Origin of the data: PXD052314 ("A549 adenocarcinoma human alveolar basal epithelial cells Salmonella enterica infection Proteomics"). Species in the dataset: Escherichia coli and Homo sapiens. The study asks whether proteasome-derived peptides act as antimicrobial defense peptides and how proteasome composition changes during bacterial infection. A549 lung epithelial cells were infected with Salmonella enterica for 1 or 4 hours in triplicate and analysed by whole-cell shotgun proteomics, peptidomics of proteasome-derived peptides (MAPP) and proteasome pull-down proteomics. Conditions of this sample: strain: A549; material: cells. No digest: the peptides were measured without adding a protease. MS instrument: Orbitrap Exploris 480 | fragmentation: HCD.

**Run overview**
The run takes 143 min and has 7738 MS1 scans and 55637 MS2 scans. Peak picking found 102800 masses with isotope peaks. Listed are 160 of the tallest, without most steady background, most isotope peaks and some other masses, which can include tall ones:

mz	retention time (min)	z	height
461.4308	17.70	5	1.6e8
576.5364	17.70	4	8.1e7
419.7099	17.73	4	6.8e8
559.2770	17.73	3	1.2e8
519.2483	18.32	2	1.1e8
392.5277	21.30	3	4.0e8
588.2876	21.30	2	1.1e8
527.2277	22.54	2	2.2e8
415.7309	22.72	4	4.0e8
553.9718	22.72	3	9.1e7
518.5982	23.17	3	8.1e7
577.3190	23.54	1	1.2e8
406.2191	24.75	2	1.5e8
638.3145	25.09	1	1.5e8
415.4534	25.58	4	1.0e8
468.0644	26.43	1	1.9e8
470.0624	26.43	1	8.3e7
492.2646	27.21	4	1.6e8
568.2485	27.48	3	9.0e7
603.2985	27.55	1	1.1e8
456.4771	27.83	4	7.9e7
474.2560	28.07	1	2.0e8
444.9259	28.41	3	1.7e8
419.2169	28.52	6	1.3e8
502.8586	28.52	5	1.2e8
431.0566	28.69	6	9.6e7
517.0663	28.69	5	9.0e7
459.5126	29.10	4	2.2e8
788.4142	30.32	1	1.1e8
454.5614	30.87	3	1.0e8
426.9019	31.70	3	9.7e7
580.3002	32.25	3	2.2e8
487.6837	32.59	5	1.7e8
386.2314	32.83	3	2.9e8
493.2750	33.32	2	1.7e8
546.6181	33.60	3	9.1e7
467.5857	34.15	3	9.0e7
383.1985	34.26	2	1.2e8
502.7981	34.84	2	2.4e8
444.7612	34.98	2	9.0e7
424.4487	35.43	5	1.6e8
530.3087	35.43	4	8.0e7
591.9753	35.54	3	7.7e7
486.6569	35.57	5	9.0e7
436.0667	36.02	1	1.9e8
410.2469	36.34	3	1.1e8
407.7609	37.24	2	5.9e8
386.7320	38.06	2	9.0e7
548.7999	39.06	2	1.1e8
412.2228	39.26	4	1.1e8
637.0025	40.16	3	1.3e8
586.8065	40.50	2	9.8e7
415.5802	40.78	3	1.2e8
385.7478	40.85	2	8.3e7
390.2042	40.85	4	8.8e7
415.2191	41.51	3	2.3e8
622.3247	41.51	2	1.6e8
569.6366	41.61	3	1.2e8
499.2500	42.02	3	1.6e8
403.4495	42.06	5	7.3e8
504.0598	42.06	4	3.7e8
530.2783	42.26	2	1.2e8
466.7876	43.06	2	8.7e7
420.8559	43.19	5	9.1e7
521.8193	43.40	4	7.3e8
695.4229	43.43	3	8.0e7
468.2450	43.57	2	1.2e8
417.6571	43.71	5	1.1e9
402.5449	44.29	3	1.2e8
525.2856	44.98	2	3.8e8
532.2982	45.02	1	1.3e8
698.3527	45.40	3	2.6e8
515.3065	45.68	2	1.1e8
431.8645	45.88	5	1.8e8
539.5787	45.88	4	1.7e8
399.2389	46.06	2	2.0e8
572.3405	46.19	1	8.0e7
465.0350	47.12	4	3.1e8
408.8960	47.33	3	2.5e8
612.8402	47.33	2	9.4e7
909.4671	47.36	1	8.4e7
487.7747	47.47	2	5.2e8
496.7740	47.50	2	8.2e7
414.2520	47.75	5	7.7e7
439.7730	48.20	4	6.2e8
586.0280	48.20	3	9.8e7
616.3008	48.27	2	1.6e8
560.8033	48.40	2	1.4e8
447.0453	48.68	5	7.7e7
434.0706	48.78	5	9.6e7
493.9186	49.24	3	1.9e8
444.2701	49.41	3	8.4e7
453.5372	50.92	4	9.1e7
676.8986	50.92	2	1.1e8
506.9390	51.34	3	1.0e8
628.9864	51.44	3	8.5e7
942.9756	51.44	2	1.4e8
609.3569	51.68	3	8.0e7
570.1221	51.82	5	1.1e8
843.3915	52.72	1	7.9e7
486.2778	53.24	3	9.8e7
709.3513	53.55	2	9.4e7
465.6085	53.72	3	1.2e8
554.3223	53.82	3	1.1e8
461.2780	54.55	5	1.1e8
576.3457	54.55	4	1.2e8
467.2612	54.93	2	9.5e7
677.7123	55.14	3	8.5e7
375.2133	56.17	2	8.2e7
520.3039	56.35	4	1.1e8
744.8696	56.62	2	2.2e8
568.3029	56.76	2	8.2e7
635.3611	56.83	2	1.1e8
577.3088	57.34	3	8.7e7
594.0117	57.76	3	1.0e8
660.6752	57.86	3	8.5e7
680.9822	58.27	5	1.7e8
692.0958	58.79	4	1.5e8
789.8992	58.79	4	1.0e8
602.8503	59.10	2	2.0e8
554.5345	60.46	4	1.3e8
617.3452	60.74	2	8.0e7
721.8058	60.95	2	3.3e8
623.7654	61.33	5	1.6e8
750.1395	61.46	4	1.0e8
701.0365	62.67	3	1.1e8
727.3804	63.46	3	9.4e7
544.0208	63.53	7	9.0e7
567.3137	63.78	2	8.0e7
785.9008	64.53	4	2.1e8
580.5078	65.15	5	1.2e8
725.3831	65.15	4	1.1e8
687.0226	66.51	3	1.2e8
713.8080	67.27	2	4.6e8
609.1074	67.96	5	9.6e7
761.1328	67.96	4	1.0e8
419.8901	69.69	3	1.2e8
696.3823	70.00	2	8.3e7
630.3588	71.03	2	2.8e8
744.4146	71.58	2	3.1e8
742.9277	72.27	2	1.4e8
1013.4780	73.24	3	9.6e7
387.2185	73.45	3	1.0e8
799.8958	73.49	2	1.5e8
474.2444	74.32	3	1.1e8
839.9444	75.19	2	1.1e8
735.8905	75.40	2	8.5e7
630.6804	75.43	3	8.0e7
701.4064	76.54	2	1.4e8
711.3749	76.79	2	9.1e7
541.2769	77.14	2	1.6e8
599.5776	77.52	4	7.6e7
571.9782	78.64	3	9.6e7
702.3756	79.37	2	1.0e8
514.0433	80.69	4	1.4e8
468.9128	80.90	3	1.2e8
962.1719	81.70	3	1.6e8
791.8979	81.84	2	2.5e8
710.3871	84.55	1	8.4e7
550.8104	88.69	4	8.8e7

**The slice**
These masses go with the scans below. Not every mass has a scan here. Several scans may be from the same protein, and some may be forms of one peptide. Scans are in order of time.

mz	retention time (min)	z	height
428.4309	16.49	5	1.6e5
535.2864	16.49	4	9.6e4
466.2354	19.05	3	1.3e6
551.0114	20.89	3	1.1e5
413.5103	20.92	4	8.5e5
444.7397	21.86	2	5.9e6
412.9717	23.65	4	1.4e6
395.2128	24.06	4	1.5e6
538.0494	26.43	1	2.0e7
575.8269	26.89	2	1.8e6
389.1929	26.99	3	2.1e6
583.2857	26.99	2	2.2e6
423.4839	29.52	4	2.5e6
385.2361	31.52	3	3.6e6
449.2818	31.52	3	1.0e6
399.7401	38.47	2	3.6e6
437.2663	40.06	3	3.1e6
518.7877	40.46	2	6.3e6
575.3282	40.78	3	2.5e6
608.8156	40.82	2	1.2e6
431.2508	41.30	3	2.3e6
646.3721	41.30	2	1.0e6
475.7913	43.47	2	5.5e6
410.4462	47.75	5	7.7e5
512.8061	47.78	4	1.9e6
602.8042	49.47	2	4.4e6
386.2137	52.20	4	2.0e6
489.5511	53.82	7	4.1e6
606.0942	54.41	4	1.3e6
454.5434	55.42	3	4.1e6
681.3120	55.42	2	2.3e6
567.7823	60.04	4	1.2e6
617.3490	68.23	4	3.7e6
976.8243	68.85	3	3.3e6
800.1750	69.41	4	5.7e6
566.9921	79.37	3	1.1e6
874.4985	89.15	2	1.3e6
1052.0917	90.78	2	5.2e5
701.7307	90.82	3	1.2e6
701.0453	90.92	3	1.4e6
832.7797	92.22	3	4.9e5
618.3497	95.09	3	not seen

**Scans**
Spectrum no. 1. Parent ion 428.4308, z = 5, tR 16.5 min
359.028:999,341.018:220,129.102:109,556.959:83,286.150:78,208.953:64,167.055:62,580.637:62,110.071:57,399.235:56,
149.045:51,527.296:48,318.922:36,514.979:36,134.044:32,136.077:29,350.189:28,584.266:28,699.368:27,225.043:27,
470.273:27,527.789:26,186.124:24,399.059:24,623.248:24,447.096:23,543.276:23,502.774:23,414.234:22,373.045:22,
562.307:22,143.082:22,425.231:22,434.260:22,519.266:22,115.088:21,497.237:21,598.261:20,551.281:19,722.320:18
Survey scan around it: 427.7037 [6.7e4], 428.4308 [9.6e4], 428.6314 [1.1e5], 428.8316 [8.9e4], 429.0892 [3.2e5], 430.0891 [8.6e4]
ID: REIALRQADEEKHKRQM - confident
Protein: Exportin-1 (XPO1, O14980)
Marked peaks: {"immonium H": 110.071, "b2": 286.150, "y5++": 350.189, "b3": 399.235, "y6++": 414.234, "b7++": 434.260, "b4": 470.273, "y12+++": 519.266, "b9++": 527.296, "y8++": 543.276, "y13+++": 556.959, "y4": 562.307, "y14+++": 580.637, "y5": 699.368}

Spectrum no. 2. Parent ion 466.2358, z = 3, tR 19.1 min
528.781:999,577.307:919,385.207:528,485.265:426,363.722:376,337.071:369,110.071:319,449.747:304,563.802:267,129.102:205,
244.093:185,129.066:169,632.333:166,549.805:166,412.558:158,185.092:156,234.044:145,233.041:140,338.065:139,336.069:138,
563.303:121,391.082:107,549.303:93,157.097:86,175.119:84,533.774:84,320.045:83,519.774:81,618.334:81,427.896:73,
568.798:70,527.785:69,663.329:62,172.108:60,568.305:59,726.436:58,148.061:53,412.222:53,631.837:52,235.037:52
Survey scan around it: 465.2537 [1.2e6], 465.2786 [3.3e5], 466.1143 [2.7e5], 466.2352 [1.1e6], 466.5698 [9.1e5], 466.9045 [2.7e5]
ID: AGDPSAGDGAAPRVR - confident
Protein: Chronophin (PDXP, Q96GD0)
Marked peaks: {"b2": 129.066, "internal PS-CO": 157.097, "y1": 175.119, "internal PS": 185.092, "b3": 244.093, "y7++": 363.722, "y12+++": 385.207, "y9++": 449.747, "y10++": 485.265, "y11-H2O++": 519.774, "y11++": 528.781, "y12-H2O++": 568.305, "y12-NH3++": 568.798, "y12++": 577.307, "y14++": 663.329, "y7": 726.436}

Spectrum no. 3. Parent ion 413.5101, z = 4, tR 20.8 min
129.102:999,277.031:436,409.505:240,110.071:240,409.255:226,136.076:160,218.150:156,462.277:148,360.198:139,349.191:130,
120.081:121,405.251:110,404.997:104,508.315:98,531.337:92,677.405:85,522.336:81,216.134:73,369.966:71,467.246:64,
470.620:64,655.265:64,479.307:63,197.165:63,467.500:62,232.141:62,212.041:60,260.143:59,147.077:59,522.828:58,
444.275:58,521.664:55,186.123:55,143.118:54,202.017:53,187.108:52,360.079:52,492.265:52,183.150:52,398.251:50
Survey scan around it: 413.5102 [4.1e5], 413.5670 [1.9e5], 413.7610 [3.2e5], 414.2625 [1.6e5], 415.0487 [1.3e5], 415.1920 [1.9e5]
ID: KIKRHTPLSKLMKA - confident
Protein: Small ubiquitin-related modifier 2 (SUMO2, P61956) (or a close relative)
Marked peaks: {"immonium H": 110.071, "y2": 218.150, "y3": 349.191, "precursor-NH3++++": 409.255, "precursor-NH3++++ isotope": 409.505, "y8++": 444.275, "y4": 462.277, "y12+++": 470.620, "b8-NH3++": 479.307, "y13+++": 508.315, "b9++": 531.337, "y6": 677.405}

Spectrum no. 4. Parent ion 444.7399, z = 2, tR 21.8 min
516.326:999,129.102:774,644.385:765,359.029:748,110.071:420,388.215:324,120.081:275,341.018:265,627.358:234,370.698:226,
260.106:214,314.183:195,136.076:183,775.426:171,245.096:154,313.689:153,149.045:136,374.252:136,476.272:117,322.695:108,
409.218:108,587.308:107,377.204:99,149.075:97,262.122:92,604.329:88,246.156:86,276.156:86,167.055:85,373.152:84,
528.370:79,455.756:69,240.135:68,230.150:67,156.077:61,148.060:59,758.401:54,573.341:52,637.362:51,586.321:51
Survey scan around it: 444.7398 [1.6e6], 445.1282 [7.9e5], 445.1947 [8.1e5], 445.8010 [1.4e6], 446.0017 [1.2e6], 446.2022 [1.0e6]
ID: (ac)-AMQAAKRA - confident
Protein: Splicing factor 3B subunit 6 (SF3B6, Q9Y3B4)
Marked peaks: {"b2": 245.096, "y2": 246.156, "internal MQ": 260.106, "y6-NH3++": 314.183, "y6++": 322.695, "b3": 373.152, "y3": 374.252, "y7++": 388.215, "y5": 516.326, "y6-NH3": 627.358, "y6": 644.385, "y7-NH3": 758.401, "y7": 775.426}

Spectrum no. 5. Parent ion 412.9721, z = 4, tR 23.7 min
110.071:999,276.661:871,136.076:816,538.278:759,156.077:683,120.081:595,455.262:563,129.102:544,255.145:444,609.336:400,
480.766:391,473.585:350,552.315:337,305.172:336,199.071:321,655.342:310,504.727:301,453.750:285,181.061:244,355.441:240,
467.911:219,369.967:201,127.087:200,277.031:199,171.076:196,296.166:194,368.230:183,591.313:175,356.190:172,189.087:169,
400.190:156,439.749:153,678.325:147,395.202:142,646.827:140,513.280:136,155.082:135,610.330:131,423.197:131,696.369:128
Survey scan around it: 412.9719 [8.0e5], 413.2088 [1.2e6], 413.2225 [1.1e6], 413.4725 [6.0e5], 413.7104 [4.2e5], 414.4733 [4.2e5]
ID: RENLKQHFQQHLA - fairly confident
Protein: Deubiquitinating protein VCPIP1 (VCPIP1, Q96JH7)
Marked peaks: {"immonium H": 110.071, "immonium F": 120.081, "b3": 400.190, "b7++": 453.750, "b4": 513.280, "b9++": 591.313, "b10-NH3++": 646.827, "b10++": 655.342}

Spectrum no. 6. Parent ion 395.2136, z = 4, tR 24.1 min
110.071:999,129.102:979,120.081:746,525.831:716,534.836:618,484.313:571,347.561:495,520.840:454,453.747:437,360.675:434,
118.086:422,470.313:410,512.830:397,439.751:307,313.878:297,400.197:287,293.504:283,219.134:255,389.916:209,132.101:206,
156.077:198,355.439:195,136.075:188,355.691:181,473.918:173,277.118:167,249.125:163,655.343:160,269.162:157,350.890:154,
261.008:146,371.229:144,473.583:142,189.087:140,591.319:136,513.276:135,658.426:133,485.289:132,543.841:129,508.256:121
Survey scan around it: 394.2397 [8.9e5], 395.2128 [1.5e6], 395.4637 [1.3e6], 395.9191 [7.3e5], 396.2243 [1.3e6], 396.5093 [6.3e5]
Relative to scan 5, the neutral mass is about 71.03 Da lighter. The peaks in common include scan 5's b3, b4, b7++, b9++ and b10++.
ID: RENLKQHFQQHL - confident
Protein: Deubiquitinating protein VCPIP1 (VCPIP1, Q96JH7)
Marked peaks: {"immonium H": 110.071, "immonium F": 120.081, "y1": 132.101, "y2": 269.162, "b3": 400.197, "b7++": 453.747, "y4-NH3": 508.256, "b4": 513.276, "b9++": 591.319, "b10++": 655.343}

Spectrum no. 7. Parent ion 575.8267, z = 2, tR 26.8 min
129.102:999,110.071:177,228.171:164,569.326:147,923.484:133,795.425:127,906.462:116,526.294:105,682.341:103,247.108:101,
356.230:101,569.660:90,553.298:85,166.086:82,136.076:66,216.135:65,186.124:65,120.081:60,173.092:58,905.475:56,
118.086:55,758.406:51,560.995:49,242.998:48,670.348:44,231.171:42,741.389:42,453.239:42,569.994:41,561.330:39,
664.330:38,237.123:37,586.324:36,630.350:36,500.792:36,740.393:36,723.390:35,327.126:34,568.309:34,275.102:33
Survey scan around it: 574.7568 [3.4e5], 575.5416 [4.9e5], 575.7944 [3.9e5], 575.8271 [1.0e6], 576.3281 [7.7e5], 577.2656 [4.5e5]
ID: no reliable match

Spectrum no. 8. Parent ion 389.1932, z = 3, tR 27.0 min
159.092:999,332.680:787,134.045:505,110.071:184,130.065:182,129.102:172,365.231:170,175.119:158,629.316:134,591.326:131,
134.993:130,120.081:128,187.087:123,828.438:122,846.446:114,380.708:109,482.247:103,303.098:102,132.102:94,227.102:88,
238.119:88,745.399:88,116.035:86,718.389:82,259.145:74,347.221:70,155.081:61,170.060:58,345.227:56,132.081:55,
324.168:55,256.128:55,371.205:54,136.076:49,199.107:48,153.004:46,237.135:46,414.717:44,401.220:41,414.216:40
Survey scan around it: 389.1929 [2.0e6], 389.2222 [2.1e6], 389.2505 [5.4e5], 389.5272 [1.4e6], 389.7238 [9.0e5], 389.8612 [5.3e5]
ID: KVHPEPGTWD - confident
Protein: Sulfotransferase 1A1 (SULT1A1, P50225)
Marked peaks: {"immonium H": 110.071, "y1-H2O": 116.035, "y1": 134.045, "internal PG": 155.081, "immonium W": 159.092, "internal PE-CO": 199.107, "internal PE": 227.102, "internal VH": 237.135, "internal PGT-H2O": 238.119, "internal PGT": 256.128, "b3-H2O": 347.221, "b3": 365.231, "b5": 591.326, "b7": 745.399, "b8-H2O": 828.438, "b8": 846.446}

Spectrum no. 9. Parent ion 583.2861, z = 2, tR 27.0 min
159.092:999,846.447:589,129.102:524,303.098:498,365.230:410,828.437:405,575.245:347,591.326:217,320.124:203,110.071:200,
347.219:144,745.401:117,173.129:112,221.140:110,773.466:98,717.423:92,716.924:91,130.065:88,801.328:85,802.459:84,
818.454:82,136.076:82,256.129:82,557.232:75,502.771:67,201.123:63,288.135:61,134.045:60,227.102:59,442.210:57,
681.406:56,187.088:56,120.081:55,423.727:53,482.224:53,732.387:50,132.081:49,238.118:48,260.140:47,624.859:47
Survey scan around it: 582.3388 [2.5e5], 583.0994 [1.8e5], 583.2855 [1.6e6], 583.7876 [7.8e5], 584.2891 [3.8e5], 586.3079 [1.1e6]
Same neutral mass as scan 8, at another charge and at about the same time. Shared peaks include scan 8's b3, b5, b7, b8 and y1.
ID: KVHPEPGTWD - confident
Protein: Sulfotransferase 1A1 (SULT1A1, P50225)
Marked peaks: {"immonium H": 110.071, "y1": 134.045, "immonium W": 159.092, "internal PE": 227.102, "internal PGT-H2O": 238.118, "internal PGT": 256.129, "internal TW-CO": 260.140, "internal TW": 288.135, "y2": 320.124, "b3-H2O": 347.219, "b3": 365.230, "b8++": 423.727, "internal PGTW": 442.210, "internal PEPGT": 482.224, "y5-H2O": 557.232, "y5": 575.245, "b5": 591.326, "b7": 745.401, "a8": 818.454, "b8-H2O": 828.437, "b8": 846.447}

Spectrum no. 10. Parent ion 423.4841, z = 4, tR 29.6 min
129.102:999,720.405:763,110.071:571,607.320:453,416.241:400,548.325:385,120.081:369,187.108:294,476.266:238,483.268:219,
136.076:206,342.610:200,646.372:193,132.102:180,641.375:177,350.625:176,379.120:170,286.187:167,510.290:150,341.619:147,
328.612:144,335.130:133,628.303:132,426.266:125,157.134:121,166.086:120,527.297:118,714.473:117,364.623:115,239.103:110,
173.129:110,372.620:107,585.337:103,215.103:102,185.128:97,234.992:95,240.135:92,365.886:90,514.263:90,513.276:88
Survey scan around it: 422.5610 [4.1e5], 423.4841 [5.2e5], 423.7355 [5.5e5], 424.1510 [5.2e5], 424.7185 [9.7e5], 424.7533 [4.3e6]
Against scan 6, this peptide measures about 113.08 Da heavier. Recurring here: scan 6's y1. Moved by the same mass, divided by the ion's charge: scan 6's b3 to 513.276 (b4 here), b7++ to 510.290 (b8++ here).
ID: LRENLKQHFQQHL - tentative
Protein: Deubiquitinating protein VCPIP1 (VCPIP1, Q96JH7), if the peptide is right
Marked peaks: {"immonium H": 110.071, "immonium F": 120.081, "y1": 132.102, "b8++": 510.290, "b4": 513.276}

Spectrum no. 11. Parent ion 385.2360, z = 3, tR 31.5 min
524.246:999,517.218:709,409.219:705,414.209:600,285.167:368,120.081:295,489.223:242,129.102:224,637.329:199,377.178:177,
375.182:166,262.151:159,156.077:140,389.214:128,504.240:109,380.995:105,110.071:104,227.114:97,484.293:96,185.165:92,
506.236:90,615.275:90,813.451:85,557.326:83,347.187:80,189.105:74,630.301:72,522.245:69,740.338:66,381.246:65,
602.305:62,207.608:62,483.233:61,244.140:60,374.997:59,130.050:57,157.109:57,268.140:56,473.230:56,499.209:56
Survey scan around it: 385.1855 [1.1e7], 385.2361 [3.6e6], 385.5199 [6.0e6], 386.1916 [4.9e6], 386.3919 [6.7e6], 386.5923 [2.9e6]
ID: KGALNITLPAGV - doubtful
Protein: Probable fimbrial chaperone LpfB (lpfB, Q8X5K6, Escherichia coli), if the peptide is right
Marked peaks: {"b3-H2O++": 120.081, "b5": 484.293, "y6": 557.326}
Apparently also in the isolation window: RQECLDSRF, charge 3, m/z 385.19; its peaks: b2 285.167, y3 409.219, b3 414.209, b4 517.218, y4 524.246, b5 630.301, y5 637.329, y6 740.338

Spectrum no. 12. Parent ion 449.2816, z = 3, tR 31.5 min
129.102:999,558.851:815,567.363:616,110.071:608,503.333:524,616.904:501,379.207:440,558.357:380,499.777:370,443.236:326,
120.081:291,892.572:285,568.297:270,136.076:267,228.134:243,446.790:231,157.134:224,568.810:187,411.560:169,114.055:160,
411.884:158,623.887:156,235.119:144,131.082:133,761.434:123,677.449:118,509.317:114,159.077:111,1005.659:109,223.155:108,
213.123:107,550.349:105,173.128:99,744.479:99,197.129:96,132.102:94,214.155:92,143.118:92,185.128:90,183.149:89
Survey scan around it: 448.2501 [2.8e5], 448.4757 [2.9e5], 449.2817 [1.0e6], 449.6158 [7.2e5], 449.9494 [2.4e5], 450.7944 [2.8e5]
ID: (ac)-AVQISKKRKFV - confident
Protein: Small ribosomal subunit protein uS3 (RPS3, P23396)
Marked peaks: {"b1": 114.055, "immonium F": 120.081, "a2": 185.128, "y3++": 197.129, "b2": 213.123, "internal VQ": 228.134, "y7++": 446.790, "y8++": 503.333, "y9-H2O++": 558.357, "y9-NH3++": 558.851, "y9++": 567.363, "y5": 677.449, "y7": 892.572, "y8": 1005.659}

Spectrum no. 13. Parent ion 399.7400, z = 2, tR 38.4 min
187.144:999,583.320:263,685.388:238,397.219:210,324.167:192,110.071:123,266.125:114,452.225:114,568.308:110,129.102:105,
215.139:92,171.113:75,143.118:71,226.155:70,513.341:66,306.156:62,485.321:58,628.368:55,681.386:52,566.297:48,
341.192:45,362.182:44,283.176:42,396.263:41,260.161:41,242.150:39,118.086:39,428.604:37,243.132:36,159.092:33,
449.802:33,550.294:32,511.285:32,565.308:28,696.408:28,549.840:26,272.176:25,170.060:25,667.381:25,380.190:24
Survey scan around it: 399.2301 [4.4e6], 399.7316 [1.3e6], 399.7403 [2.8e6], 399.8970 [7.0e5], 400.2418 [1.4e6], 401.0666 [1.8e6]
ID: LGDGPKLV - confident
Protein: 26S proteasome regulatory subunit 4 (PSMC1, P62191)
Marked peaks: {"y1": 118.086, "a2": 143.118, "b2": 171.113, "internal GPK": 283.176, "internal GPKL": 396.263, "y5": 513.341, "b6-H2O": 550.294, "b6": 568.308, "y6": 628.368, "y7-H2O": 667.381, "b7": 681.386, "y7": 685.388}

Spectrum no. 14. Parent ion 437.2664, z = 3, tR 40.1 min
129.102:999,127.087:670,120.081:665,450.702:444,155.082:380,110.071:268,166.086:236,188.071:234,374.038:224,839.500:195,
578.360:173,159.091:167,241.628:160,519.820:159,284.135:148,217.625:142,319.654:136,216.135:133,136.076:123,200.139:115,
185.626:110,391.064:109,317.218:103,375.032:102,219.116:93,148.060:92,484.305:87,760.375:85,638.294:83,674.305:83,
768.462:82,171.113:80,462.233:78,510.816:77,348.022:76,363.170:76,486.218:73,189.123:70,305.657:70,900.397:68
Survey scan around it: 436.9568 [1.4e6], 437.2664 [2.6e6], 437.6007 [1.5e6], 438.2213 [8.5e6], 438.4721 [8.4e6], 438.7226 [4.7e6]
ID: GPPGTGKTLLAKAV - tentative
Protein: 26S proteasome regulatory subunit 4 (PSMC1, P62191) (or a close relative), if the peptide is right
Marked peaks: {"a2": 127.087, "b2": 155.082, "y2-H2O": 171.113, "y2": 189.123, "y3": 317.218, "y5-NH3": 484.305, "y12++": 578.360}

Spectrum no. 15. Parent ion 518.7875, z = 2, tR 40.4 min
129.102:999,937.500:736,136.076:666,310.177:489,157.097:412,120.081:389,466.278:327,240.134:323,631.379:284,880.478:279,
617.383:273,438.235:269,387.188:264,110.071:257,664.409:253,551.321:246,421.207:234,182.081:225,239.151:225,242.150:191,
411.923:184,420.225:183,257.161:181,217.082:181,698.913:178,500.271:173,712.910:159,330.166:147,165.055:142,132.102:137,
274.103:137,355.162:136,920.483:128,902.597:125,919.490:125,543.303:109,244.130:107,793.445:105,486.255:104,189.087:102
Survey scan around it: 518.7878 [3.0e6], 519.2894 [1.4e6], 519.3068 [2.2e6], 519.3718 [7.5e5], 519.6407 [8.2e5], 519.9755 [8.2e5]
ID: VGSELIQKY - confident
Protein: 26S proteasome regulatory subunit 4 (PSMC1, P62191)
Marked peaks: {"a2": 129.102, "immonium Y": 136.076, "b2": 157.097, "y1": 182.081, "internal SE-CO": 189.087, "internal SE": 217.082, "internal IQ": 242.150, "b3": 244.130, "internal QK": 257.161, "internal GSE": 274.103, "y2": 310.177, "internal SEL": 330.166, "b4-H2O": 355.162, "internal GSEL": 387.188, "y3-H2O": 420.225, "y3-NH3": 421.207, "y3": 438.235, "b5": 486.255, "y4": 551.321, "y5": 664.409, "y6": 793.445, "y7": 880.478, "y8-H2O": 919.490, "y8": 937.500}

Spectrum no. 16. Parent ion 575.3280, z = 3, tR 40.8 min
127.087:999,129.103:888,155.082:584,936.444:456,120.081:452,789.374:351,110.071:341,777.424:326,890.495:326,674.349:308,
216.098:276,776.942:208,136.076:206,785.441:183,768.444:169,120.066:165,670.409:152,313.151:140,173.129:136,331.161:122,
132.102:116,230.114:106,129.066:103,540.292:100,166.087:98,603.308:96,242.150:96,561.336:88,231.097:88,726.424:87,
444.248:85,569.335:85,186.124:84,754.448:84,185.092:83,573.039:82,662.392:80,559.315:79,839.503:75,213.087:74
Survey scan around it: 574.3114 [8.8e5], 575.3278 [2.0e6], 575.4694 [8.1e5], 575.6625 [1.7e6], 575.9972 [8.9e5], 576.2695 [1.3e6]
ID: GPPGTGKTLLAKAVANQT - tentative
Protein: 26S proteasome regulatory subunit 4 (PSMC1, P62191), if the peptide is right
Marked peaks: {"y1": 120.066, "a2": 127.087, "b2": 155.082, "internal GTG": 216.098, "y2-H2O": 230.114, "y2-NH3": 231.097, "internal AVA": 242.150, "internal PGTG": 313.151, "b12++": 561.336, "precursor-H2O+++": 569.335, "y6": 603.308, "y16-NH3++": 776.942, "y16++": 785.441}

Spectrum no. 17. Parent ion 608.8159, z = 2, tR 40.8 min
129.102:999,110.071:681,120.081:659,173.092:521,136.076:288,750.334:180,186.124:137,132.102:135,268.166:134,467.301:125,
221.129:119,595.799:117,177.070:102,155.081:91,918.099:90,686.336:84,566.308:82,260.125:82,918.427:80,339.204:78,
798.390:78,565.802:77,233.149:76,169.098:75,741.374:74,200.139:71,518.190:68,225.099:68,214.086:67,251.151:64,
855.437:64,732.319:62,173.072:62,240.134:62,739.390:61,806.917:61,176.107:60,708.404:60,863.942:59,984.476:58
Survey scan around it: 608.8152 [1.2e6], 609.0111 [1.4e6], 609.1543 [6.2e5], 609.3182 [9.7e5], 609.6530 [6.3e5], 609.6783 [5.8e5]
ID: KAPGIPSGM(ox)ETL - fairly confident
Protein: Sulfotransferase 1A1 (SULT1A1, P50225)
Marked peaks: {"y1": 132.102, "b2": 200.139, "y2": 233.149, "b5": 467.301, "y7-CH4SO": 686.336, "b8": 708.404, "y7-H2O": 732.319, "y7": 750.334, "b9": 855.437, "b10": 984.476}

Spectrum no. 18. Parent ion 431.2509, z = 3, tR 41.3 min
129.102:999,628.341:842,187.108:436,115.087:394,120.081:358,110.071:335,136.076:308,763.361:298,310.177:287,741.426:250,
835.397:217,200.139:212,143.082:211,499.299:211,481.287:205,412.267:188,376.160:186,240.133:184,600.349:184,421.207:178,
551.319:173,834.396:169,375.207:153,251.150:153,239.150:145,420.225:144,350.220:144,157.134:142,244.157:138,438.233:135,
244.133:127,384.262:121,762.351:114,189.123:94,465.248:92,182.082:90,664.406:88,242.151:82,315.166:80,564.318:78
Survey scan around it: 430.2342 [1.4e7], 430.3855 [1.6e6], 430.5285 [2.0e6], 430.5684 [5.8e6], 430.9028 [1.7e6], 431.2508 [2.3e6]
Against scan 15, this peptide measures about 255.17 Da heavier. Recurring here: that scan's y1, y2, y3, y4 and y5. Shifted by that mass: scan 15's b2 to 412.267 (b4 here), b3 to 499.299 (b5 here), b5 to 741.426 (b7 here).
ID: RVVGSELIQKY - confident
Protein: 26S proteasome regulatory subunit 4 (PSMC1, P62191)
Marked peaks: {"b2-NH3++": 120.081, "immonium Y": 136.076, "y1": 182.082, "b2-NH3": 239.150, "y2": 310.177, "b4": 412.267, "y3-H2O": 420.225, "y3-NH3": 421.207, "y3": 438.233, "b5-H2O": 481.287, "b5": 499.299, "y4": 551.319, "a6": 600.349, "b6": 628.341, "y5": 664.406, "b7": 741.426}

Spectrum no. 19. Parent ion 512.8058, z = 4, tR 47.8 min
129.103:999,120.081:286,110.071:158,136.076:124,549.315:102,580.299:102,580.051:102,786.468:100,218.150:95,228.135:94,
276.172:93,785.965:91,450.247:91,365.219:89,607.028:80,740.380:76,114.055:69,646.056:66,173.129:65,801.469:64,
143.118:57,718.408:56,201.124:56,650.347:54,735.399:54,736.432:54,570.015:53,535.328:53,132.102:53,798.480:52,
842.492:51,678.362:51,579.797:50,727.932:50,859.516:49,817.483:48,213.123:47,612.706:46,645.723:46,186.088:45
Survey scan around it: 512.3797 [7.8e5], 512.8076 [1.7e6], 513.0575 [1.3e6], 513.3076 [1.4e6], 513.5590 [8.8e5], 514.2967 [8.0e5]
ID: (ac)-AVQISKKRKFVADGIFKA - fairly confident
Protein: Small ribosomal subunit protein uS3 (RPS3, P23396)
Marked peaks: {"b1": 114.055, "immonium F": 120.081, "y2-NH3": 201.124, "b2": 213.123, "y2": 218.150, "y3": 365.219, "y5": 535.328, "y15+++": 570.015, "y16+++": 612.706, "y17+++": 645.723, "y17+++ isotope": 646.056, "y6": 650.347, "b14++": 785.965, "b14++ isotope": 786.468, "b15++": 842.492}

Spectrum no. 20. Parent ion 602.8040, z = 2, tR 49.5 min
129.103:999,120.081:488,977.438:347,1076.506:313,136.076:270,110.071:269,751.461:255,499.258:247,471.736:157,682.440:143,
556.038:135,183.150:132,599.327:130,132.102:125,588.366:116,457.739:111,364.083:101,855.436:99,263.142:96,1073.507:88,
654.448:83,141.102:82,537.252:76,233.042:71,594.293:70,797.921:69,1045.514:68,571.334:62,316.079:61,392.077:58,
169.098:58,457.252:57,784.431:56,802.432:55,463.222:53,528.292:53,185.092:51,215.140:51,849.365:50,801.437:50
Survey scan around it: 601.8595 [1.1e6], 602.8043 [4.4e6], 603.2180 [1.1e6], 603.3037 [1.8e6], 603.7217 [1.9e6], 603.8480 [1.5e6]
ID: no reliable match

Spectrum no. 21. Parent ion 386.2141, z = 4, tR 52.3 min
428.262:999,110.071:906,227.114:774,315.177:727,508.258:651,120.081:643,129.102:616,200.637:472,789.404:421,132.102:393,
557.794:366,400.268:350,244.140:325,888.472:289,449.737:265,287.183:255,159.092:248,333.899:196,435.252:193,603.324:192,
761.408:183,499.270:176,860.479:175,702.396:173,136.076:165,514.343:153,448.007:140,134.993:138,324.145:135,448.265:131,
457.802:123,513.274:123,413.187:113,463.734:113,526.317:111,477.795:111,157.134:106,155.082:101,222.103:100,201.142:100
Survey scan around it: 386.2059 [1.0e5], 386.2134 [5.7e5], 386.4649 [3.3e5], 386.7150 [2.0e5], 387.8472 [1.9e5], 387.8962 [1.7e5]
ID: SRALVGRELFWHA - confident
Protein: Deubiquitinating protein VCPIP1 (VCPIP1, Q96JH7)
Marked peaks: {"immonium H": 110.071, "immonium F": 120.081, "immonium W": 159.092, "y2": 227.114, "b2": 244.140, "a3": 287.183, "b3": 315.177, "internal WH": 324.145, "a4": 400.268, "y3": 413.187, "b4": 428.262, "b8++": 435.252, "y8++": 508.258, "y9++": 557.794}

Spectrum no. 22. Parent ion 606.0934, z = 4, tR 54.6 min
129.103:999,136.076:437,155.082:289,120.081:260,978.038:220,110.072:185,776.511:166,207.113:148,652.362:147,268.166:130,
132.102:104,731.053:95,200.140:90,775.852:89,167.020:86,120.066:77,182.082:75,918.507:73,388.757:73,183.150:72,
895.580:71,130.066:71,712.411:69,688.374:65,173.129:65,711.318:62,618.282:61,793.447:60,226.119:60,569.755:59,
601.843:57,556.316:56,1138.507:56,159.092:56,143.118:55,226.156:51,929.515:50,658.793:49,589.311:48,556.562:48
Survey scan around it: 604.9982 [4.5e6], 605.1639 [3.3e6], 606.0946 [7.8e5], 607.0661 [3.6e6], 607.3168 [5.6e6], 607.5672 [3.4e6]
ID: KAPGIPSGMETLKDTPAPRLLKT - fairly confident
Protein: Sulfotransferase 1A1 (SULT1A1, P50225)
Marked peaks: {"y1": 120.066, "b2": 200.140, "y21++++": 556.316, "y21++++ isotope": 556.562, "precursor-NH3++++": 601.843, "y18+++": 652.362, "y8": 895.580, "y17++": 929.515, "y18++": 978.038}

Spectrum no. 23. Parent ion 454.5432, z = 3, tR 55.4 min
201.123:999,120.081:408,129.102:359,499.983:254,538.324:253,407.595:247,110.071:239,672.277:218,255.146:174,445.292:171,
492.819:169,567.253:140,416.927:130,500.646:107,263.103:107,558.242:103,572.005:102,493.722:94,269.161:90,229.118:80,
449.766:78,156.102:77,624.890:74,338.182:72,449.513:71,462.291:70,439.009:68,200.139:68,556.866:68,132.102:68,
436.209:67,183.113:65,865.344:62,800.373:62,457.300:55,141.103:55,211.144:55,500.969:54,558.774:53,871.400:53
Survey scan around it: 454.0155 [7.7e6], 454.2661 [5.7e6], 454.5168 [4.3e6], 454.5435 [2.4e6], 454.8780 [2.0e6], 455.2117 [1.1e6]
ID: DIFDAKNACDHL - confident
Protein: Splicing factor 3B subunit 6 (SF3B6, Q9Y3B4)
Marked peaks: {"immonium H": 110.071, "immonium F": 120.081, "y1": 132.102, "internal AK": 200.139, "a2": 201.123, "b2": 229.118, "internal FD": 263.103, "y2": 269.161, "y8++": 436.209, "y9++": 493.722, "y10++": 567.253, "y6": 672.277, "y7": 800.373}

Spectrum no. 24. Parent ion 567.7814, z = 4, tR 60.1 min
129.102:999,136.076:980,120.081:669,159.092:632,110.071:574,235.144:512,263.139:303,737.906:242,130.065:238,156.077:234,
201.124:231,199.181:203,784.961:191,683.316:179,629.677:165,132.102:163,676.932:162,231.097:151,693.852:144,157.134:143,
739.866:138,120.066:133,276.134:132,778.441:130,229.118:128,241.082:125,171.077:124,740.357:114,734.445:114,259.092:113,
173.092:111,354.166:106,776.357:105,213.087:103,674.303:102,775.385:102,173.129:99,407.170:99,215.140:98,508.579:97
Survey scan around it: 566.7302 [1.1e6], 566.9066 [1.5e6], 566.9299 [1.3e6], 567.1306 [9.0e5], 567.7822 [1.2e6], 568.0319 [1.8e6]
ID: none found

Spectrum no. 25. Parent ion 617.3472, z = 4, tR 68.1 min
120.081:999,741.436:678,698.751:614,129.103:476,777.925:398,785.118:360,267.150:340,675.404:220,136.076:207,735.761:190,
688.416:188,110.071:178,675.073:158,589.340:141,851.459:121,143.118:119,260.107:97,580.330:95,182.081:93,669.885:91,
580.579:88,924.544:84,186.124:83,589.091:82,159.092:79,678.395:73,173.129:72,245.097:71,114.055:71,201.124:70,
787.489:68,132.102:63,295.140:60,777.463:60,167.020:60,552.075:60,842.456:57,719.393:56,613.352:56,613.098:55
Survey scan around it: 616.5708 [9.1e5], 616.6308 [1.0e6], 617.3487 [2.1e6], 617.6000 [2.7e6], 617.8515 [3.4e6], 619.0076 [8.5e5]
ID: (ac)-AMQAAKRANIRLPPEVNRILY - fairly confident
Protein: Splicing factor 3B subunit 6 (SF3B6, Q9Y3B4)
Marked peaks: {"b1": 114.055, "immonium Y": 136.076, "y1": 182.081, "b2": 245.097, "b7+++": 267.150, "y20++++": 589.091, "y20++++ isotope": 589.340, "precursor-NH3++++": 613.098, "precursor-NH3++++ isotope": 613.352, "y17+++": 675.073, "y17+++ isotope": 675.404, "y5": 678.395, "y18+++": 698.751, "y19+++": 741.436, "y6": 777.463, "y20+++": 785.118}

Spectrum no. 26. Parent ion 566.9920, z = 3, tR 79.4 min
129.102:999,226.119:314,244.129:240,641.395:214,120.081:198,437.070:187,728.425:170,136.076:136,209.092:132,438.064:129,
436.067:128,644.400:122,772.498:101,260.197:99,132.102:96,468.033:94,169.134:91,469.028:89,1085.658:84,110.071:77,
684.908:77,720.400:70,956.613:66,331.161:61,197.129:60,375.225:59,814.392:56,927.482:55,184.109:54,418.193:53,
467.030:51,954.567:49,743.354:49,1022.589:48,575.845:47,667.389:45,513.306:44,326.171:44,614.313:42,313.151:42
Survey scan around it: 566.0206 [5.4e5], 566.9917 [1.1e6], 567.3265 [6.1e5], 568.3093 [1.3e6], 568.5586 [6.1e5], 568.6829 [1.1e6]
ID: DKSSPVEALKGLVDKL - confident
Protein: Anamorsin (CIAPIN1, Q6FI81)
Marked peaks: {"y1": 132.102, "internal PV-CO": 169.134, "internal PV": 197.129, "b2-H2O": 226.119, "b2": 244.129, "y2": 260.197, "b3-H2O": 313.151, "internal PVE": 326.171, "b3": 331.161, "y3": 375.225, "b4": 418.193, "b6": 614.313, "y12++": 641.395, "y6": 644.400, "y13++": 684.908, "y14++": 728.425, "b7": 743.354, "y7": 772.498, "b8": 814.392, "b9": 927.482, "y9": 956.613, "y10": 1085.658}

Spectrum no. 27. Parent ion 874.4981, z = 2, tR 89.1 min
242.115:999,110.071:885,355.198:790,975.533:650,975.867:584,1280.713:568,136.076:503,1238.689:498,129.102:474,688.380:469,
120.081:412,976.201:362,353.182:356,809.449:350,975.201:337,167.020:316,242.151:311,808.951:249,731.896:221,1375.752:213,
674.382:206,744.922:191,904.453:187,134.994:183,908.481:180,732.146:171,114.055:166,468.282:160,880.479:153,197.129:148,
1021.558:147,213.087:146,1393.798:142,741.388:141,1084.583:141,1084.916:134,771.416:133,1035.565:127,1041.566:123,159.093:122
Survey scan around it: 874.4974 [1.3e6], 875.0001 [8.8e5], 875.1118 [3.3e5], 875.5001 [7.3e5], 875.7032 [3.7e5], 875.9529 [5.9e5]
ID: (ac)-AQILPIRFQEHLQL - confident
Protein: Clathrin heavy chain 1 (CLTC, Q00610)
Marked peaks: {"immonium H": 110.071, "b1": 114.055, "immonium F": 120.081, "b2": 242.115, "y2-H2O": 242.151, "b3": 355.198, "b4": 468.282, "b11++": 688.380, "b12++": 744.922, "internal PIRFQE": 771.416, "b13++": 808.951, "b13++ isotope": 809.449, "b10": 1238.689, "y10": 1280.713, "b11": 1375.752, "y11": 1393.798}

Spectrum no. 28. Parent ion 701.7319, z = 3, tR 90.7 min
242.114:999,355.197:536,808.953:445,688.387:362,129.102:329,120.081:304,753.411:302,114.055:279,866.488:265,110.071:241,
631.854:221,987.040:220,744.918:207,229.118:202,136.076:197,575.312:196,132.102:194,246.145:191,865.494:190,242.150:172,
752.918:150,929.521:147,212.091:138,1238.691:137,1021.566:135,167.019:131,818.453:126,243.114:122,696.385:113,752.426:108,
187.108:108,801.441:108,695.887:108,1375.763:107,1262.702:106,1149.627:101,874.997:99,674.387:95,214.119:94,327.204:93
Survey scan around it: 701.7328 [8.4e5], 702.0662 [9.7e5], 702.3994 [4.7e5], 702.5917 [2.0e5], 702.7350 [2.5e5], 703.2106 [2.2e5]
Against scan 27, this peptide measures about 355.19 Da heavier. Shared peaks include that scan's b1, b2, b3, b10, b11, b12++ and b13++.
ID: (ac)-AQILPIRFQEHLQLQNL - confident
Protein: Clathrin heavy chain 1 (CLTC, Q00610)
Marked peaks: {"immonium H": 110.071, "b1": 114.055, "immonium F": 120.081, "y1": 132.102, "a2": 214.119, "y2-NH3": 229.118, "b2": 242.114, "internal QI": 242.150, "y2": 246.145, "a3": 327.204, "b3": 355.197, "b12++": 744.918, "b13++": 808.953, "y13++": 818.453, "y7": 865.494, "y14-NH3++": 866.488, "y14++": 874.997, "b15++": 929.521, "b10": 1238.691, "b11": 1375.763}

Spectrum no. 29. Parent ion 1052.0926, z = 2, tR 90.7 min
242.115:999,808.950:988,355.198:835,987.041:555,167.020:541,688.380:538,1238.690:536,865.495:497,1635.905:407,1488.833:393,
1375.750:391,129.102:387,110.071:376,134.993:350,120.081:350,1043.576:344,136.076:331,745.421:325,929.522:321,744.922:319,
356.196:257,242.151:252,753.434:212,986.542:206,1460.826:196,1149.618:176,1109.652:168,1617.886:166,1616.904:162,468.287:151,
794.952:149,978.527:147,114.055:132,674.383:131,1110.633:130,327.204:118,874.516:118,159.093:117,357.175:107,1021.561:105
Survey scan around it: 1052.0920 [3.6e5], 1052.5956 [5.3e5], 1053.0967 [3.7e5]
Same neutral mass as scan 28, in a different charge state and at about the same time. Recurring here: scan 28's b2, b3, b10, b11, b12++, b13++, b15++ and y7.
ID: (ac)-AQILPIRFQEHLQLQNL - confident
Protein: Clathrin heavy chain 1 (CLTC, Q00610)
Marked peaks: {"immonium H": 110.071, "b1": 114.055, "immonium F": 120.081, "b2": 242.115, "internal QI": 242.151, "a3": 327.204, "b3": 355.198, "y3-H2O": 356.196, "y3-NH3": 357.175, "b4": 468.287, "b11++": 688.380, "b12++": 744.922, "b12++ isotope": 745.421, "b13++": 808.950, "y7": 865.495, "b15++": 929.522, "b16++": 986.542, "y16-NH3++": 987.041, "precursor-NH3++": 1043.576, "b9": 1109.652, "b10": 1238.690, "b11": 1375.750, "b12": 1488.833, "b13": 1616.904, "y13-H2O": 1617.886, "y13": 1635.905}

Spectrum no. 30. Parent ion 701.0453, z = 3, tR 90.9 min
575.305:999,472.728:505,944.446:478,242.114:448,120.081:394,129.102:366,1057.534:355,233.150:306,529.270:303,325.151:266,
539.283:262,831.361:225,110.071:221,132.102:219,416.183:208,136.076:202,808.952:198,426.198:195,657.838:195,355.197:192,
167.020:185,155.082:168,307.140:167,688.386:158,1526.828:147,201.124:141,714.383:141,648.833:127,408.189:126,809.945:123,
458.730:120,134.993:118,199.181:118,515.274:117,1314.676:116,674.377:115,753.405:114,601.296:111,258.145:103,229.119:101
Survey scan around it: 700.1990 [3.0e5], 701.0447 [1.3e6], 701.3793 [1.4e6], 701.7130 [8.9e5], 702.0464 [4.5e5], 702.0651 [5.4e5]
ID: HKESSFDIILSGLVPGSTTL - fairly confident
Protein: Anamorsin (CIAPIN1, Q6FI81)
Marked peaks: {"immonium H": 110.071, "immonium F": 120.081, "y1": 132.102, "internal PG": 155.082, "internal LS": 201.124, "internal DI": 229.119, "y2": 233.150, "internal PGS": 242.114, "internal KE": 258.145, "b7++": 416.183, "b8++": 472.728, "b9++": 529.270, "y6": 575.305, "b12-H2O++": 648.833, "b12++": 657.838, "y7": 674.377, "b13++": 714.383, "b7": 831.361, "b8": 944.446, "b9": 1057.534, "b12": 1314.676, "b14": 1526.828}

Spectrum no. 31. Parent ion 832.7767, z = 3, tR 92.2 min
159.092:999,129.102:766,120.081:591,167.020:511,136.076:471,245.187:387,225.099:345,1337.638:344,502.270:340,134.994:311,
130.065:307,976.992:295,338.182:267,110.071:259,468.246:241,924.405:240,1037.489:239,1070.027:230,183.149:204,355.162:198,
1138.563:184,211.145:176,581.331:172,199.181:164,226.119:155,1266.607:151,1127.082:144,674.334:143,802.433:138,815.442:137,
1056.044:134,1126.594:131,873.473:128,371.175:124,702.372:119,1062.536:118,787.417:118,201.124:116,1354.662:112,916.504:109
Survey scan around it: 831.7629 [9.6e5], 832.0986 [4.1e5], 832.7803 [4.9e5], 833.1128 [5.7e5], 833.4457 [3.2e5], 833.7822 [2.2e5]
ID: SHLLNDEDLTQAKPIYGGWLLL - fairly confident
Protein: Myosin phosphatase Rho-interacting protein (MPRIP, Q6WCQ1)
Marked peaks: {"immonium H": 110.071, "immonium Y": 136.076, "immonium W": 159.092, "internal PI-CO": 183.149, "internal PI": 211.145, "b2": 225.099, "y2": 245.187, "b3": 338.182, "internal PIYGGW": 674.334, "b8": 924.405, "b18++": 976.992, "b9": 1037.489, "b19++": 1070.027, "b11": 1266.607, "b12": 1337.638}

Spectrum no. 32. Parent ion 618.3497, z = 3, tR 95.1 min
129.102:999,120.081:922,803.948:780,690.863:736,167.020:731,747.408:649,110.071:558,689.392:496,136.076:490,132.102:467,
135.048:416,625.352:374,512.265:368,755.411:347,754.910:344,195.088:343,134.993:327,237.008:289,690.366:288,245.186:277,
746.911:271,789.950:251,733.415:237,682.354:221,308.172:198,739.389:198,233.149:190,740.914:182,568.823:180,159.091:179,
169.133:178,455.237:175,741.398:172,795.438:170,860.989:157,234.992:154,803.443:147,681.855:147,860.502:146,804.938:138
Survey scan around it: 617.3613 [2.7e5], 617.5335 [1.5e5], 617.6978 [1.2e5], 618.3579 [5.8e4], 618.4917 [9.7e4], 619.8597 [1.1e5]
ID: no peptide assigned

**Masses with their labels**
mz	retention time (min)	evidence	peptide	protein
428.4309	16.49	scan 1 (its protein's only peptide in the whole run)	REIALRQADEEKHKRQM	XPO1 (rests on one peptide)
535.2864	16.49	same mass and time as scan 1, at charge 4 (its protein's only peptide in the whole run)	REIALRQADEEKHKRQM	XPO1 (rests on one peptide)
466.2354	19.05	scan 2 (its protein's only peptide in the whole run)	AGDPSAGDGAAPRVR	PDXP (rests on one peptide)
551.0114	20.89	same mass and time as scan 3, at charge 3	KIKRHTPLSKLMKA	SUMO2 (or a close relative)
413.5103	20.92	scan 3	KIKRHTPLSKLMKA	SUMO2 (or a close relative)
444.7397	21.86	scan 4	(ac)-AMQAAKRA	SF3B6
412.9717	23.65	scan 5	RENLKQHFQQHLA	VCPIP1
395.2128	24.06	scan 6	RENLKQHFQQHL	VCPIP1
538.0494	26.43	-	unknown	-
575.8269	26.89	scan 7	unknown	-
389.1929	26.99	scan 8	KVHPEPGTWD	SULT1A1
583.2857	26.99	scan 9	KVHPEPGTWD	SULT1A1
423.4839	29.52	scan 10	LRENLKQHFQQHL (uncertain)	VCPIP1, if the peptide is right
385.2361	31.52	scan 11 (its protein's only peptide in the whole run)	KGALNITLPAGV (only a guess)	lpfB, if the peptide is right (rests on one peptide)
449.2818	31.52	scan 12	(ac)-AVQISKKRKFV	RPS3
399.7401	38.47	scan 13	LGDGPKLV	PSMC1
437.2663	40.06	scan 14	GPPGTGKTLLAKAV (uncertain)	PSMC1 (or a close relative), if the peptide is right
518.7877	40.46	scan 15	VGSELIQKY	PSMC1
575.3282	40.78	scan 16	GPPGTGKTLLAKAVANQT (uncertain)	PSMC1, if the peptide is right
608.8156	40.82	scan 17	KAPGIPSGM(ox)ETL	SULT1A1
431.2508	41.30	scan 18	RVVGSELIQKY	PSMC1
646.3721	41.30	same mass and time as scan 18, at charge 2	RVVGSELIQKY	PSMC1
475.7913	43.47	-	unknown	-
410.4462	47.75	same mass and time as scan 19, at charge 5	(ac)-AVQISKKRKFVADGIFKA	RPS3
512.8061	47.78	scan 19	(ac)-AVQISKKRKFVADGIFKA	RPS3
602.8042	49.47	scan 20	unknown	-
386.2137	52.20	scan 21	SRALVGRELFWHA	VCPIP1
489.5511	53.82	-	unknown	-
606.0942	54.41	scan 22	KAPGIPSGMETLKDTPAPRLLKT	SULT1A1
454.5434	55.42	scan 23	DIFDAKNACDHL	SF3B6
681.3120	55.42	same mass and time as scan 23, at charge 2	DIFDAKNACDHL	SF3B6
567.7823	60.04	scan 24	unknown	-
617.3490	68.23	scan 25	(ac)-AMQAAKRANIRLPPEVNRILY	SF3B6
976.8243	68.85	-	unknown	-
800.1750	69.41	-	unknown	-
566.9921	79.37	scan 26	DKSSPVEALKGLVDKL	CIAPIN1
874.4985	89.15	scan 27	(ac)-AQILPIRFQEHLQL	CLTC
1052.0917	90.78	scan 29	(ac)-AQILPIRFQEHLQLQNL	CLTC
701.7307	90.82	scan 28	(ac)-AQILPIRFQEHLQLQNL	CLTC
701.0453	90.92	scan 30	HKESSFDIILSGLVPGSTTL	CIAPIN1
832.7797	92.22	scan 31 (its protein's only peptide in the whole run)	SHLLNDEDLTQAKPIYGGWLLL	MPRIP (rests on one peptide)
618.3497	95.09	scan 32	unknown	-

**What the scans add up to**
- Scans 4, 23 and 25: 3 peptides of Splicing factor 3B subunit 6 (SF3B6, Q9Y3B4). These scans cover residues 2-22 and 66-77 of its 125 residues.
- Scans 5, 6 and 21: 3 peptides of Deubiquitinating protein VCPIP1 (VCPIP1, Q96JH7). These scans cover residues 225-237 and 239-251 of its 1222 residues. Scan 10 may belong here too.
- Scans 8, 9, 17 and 22: 3 peptides of Sulfotransferase 1A1 (SULT1A1, P50225). These scans cover residues 85-107 and 147-156 of its 295 residues.
- Scans 12 and 19: 2 peptides of Small ribosomal subunit protein uS3 (RPS3, P23396). These scans cover residues 2-19 of its 243 residues.
- Scans 13, 15 and 18: 3 peptides of 26S proteasome regulatory subunit 4 (PSMC1, P62191). These scans cover residues 249-267 of its 440 residues. Scans 14 and 16 may belong here too.
- Scans 26 and 30: 2 peptides of Anamorsin (CIAPIN1, Q6FI81). These scans cover residues 17-32 and 55-74 of its 312 residues.
- Scans 27, 28 and 29: 2 peptides of Clathrin heavy chain 1 (CLTC, Q00610). These scans cover residues 2-18 of its 1675 residues.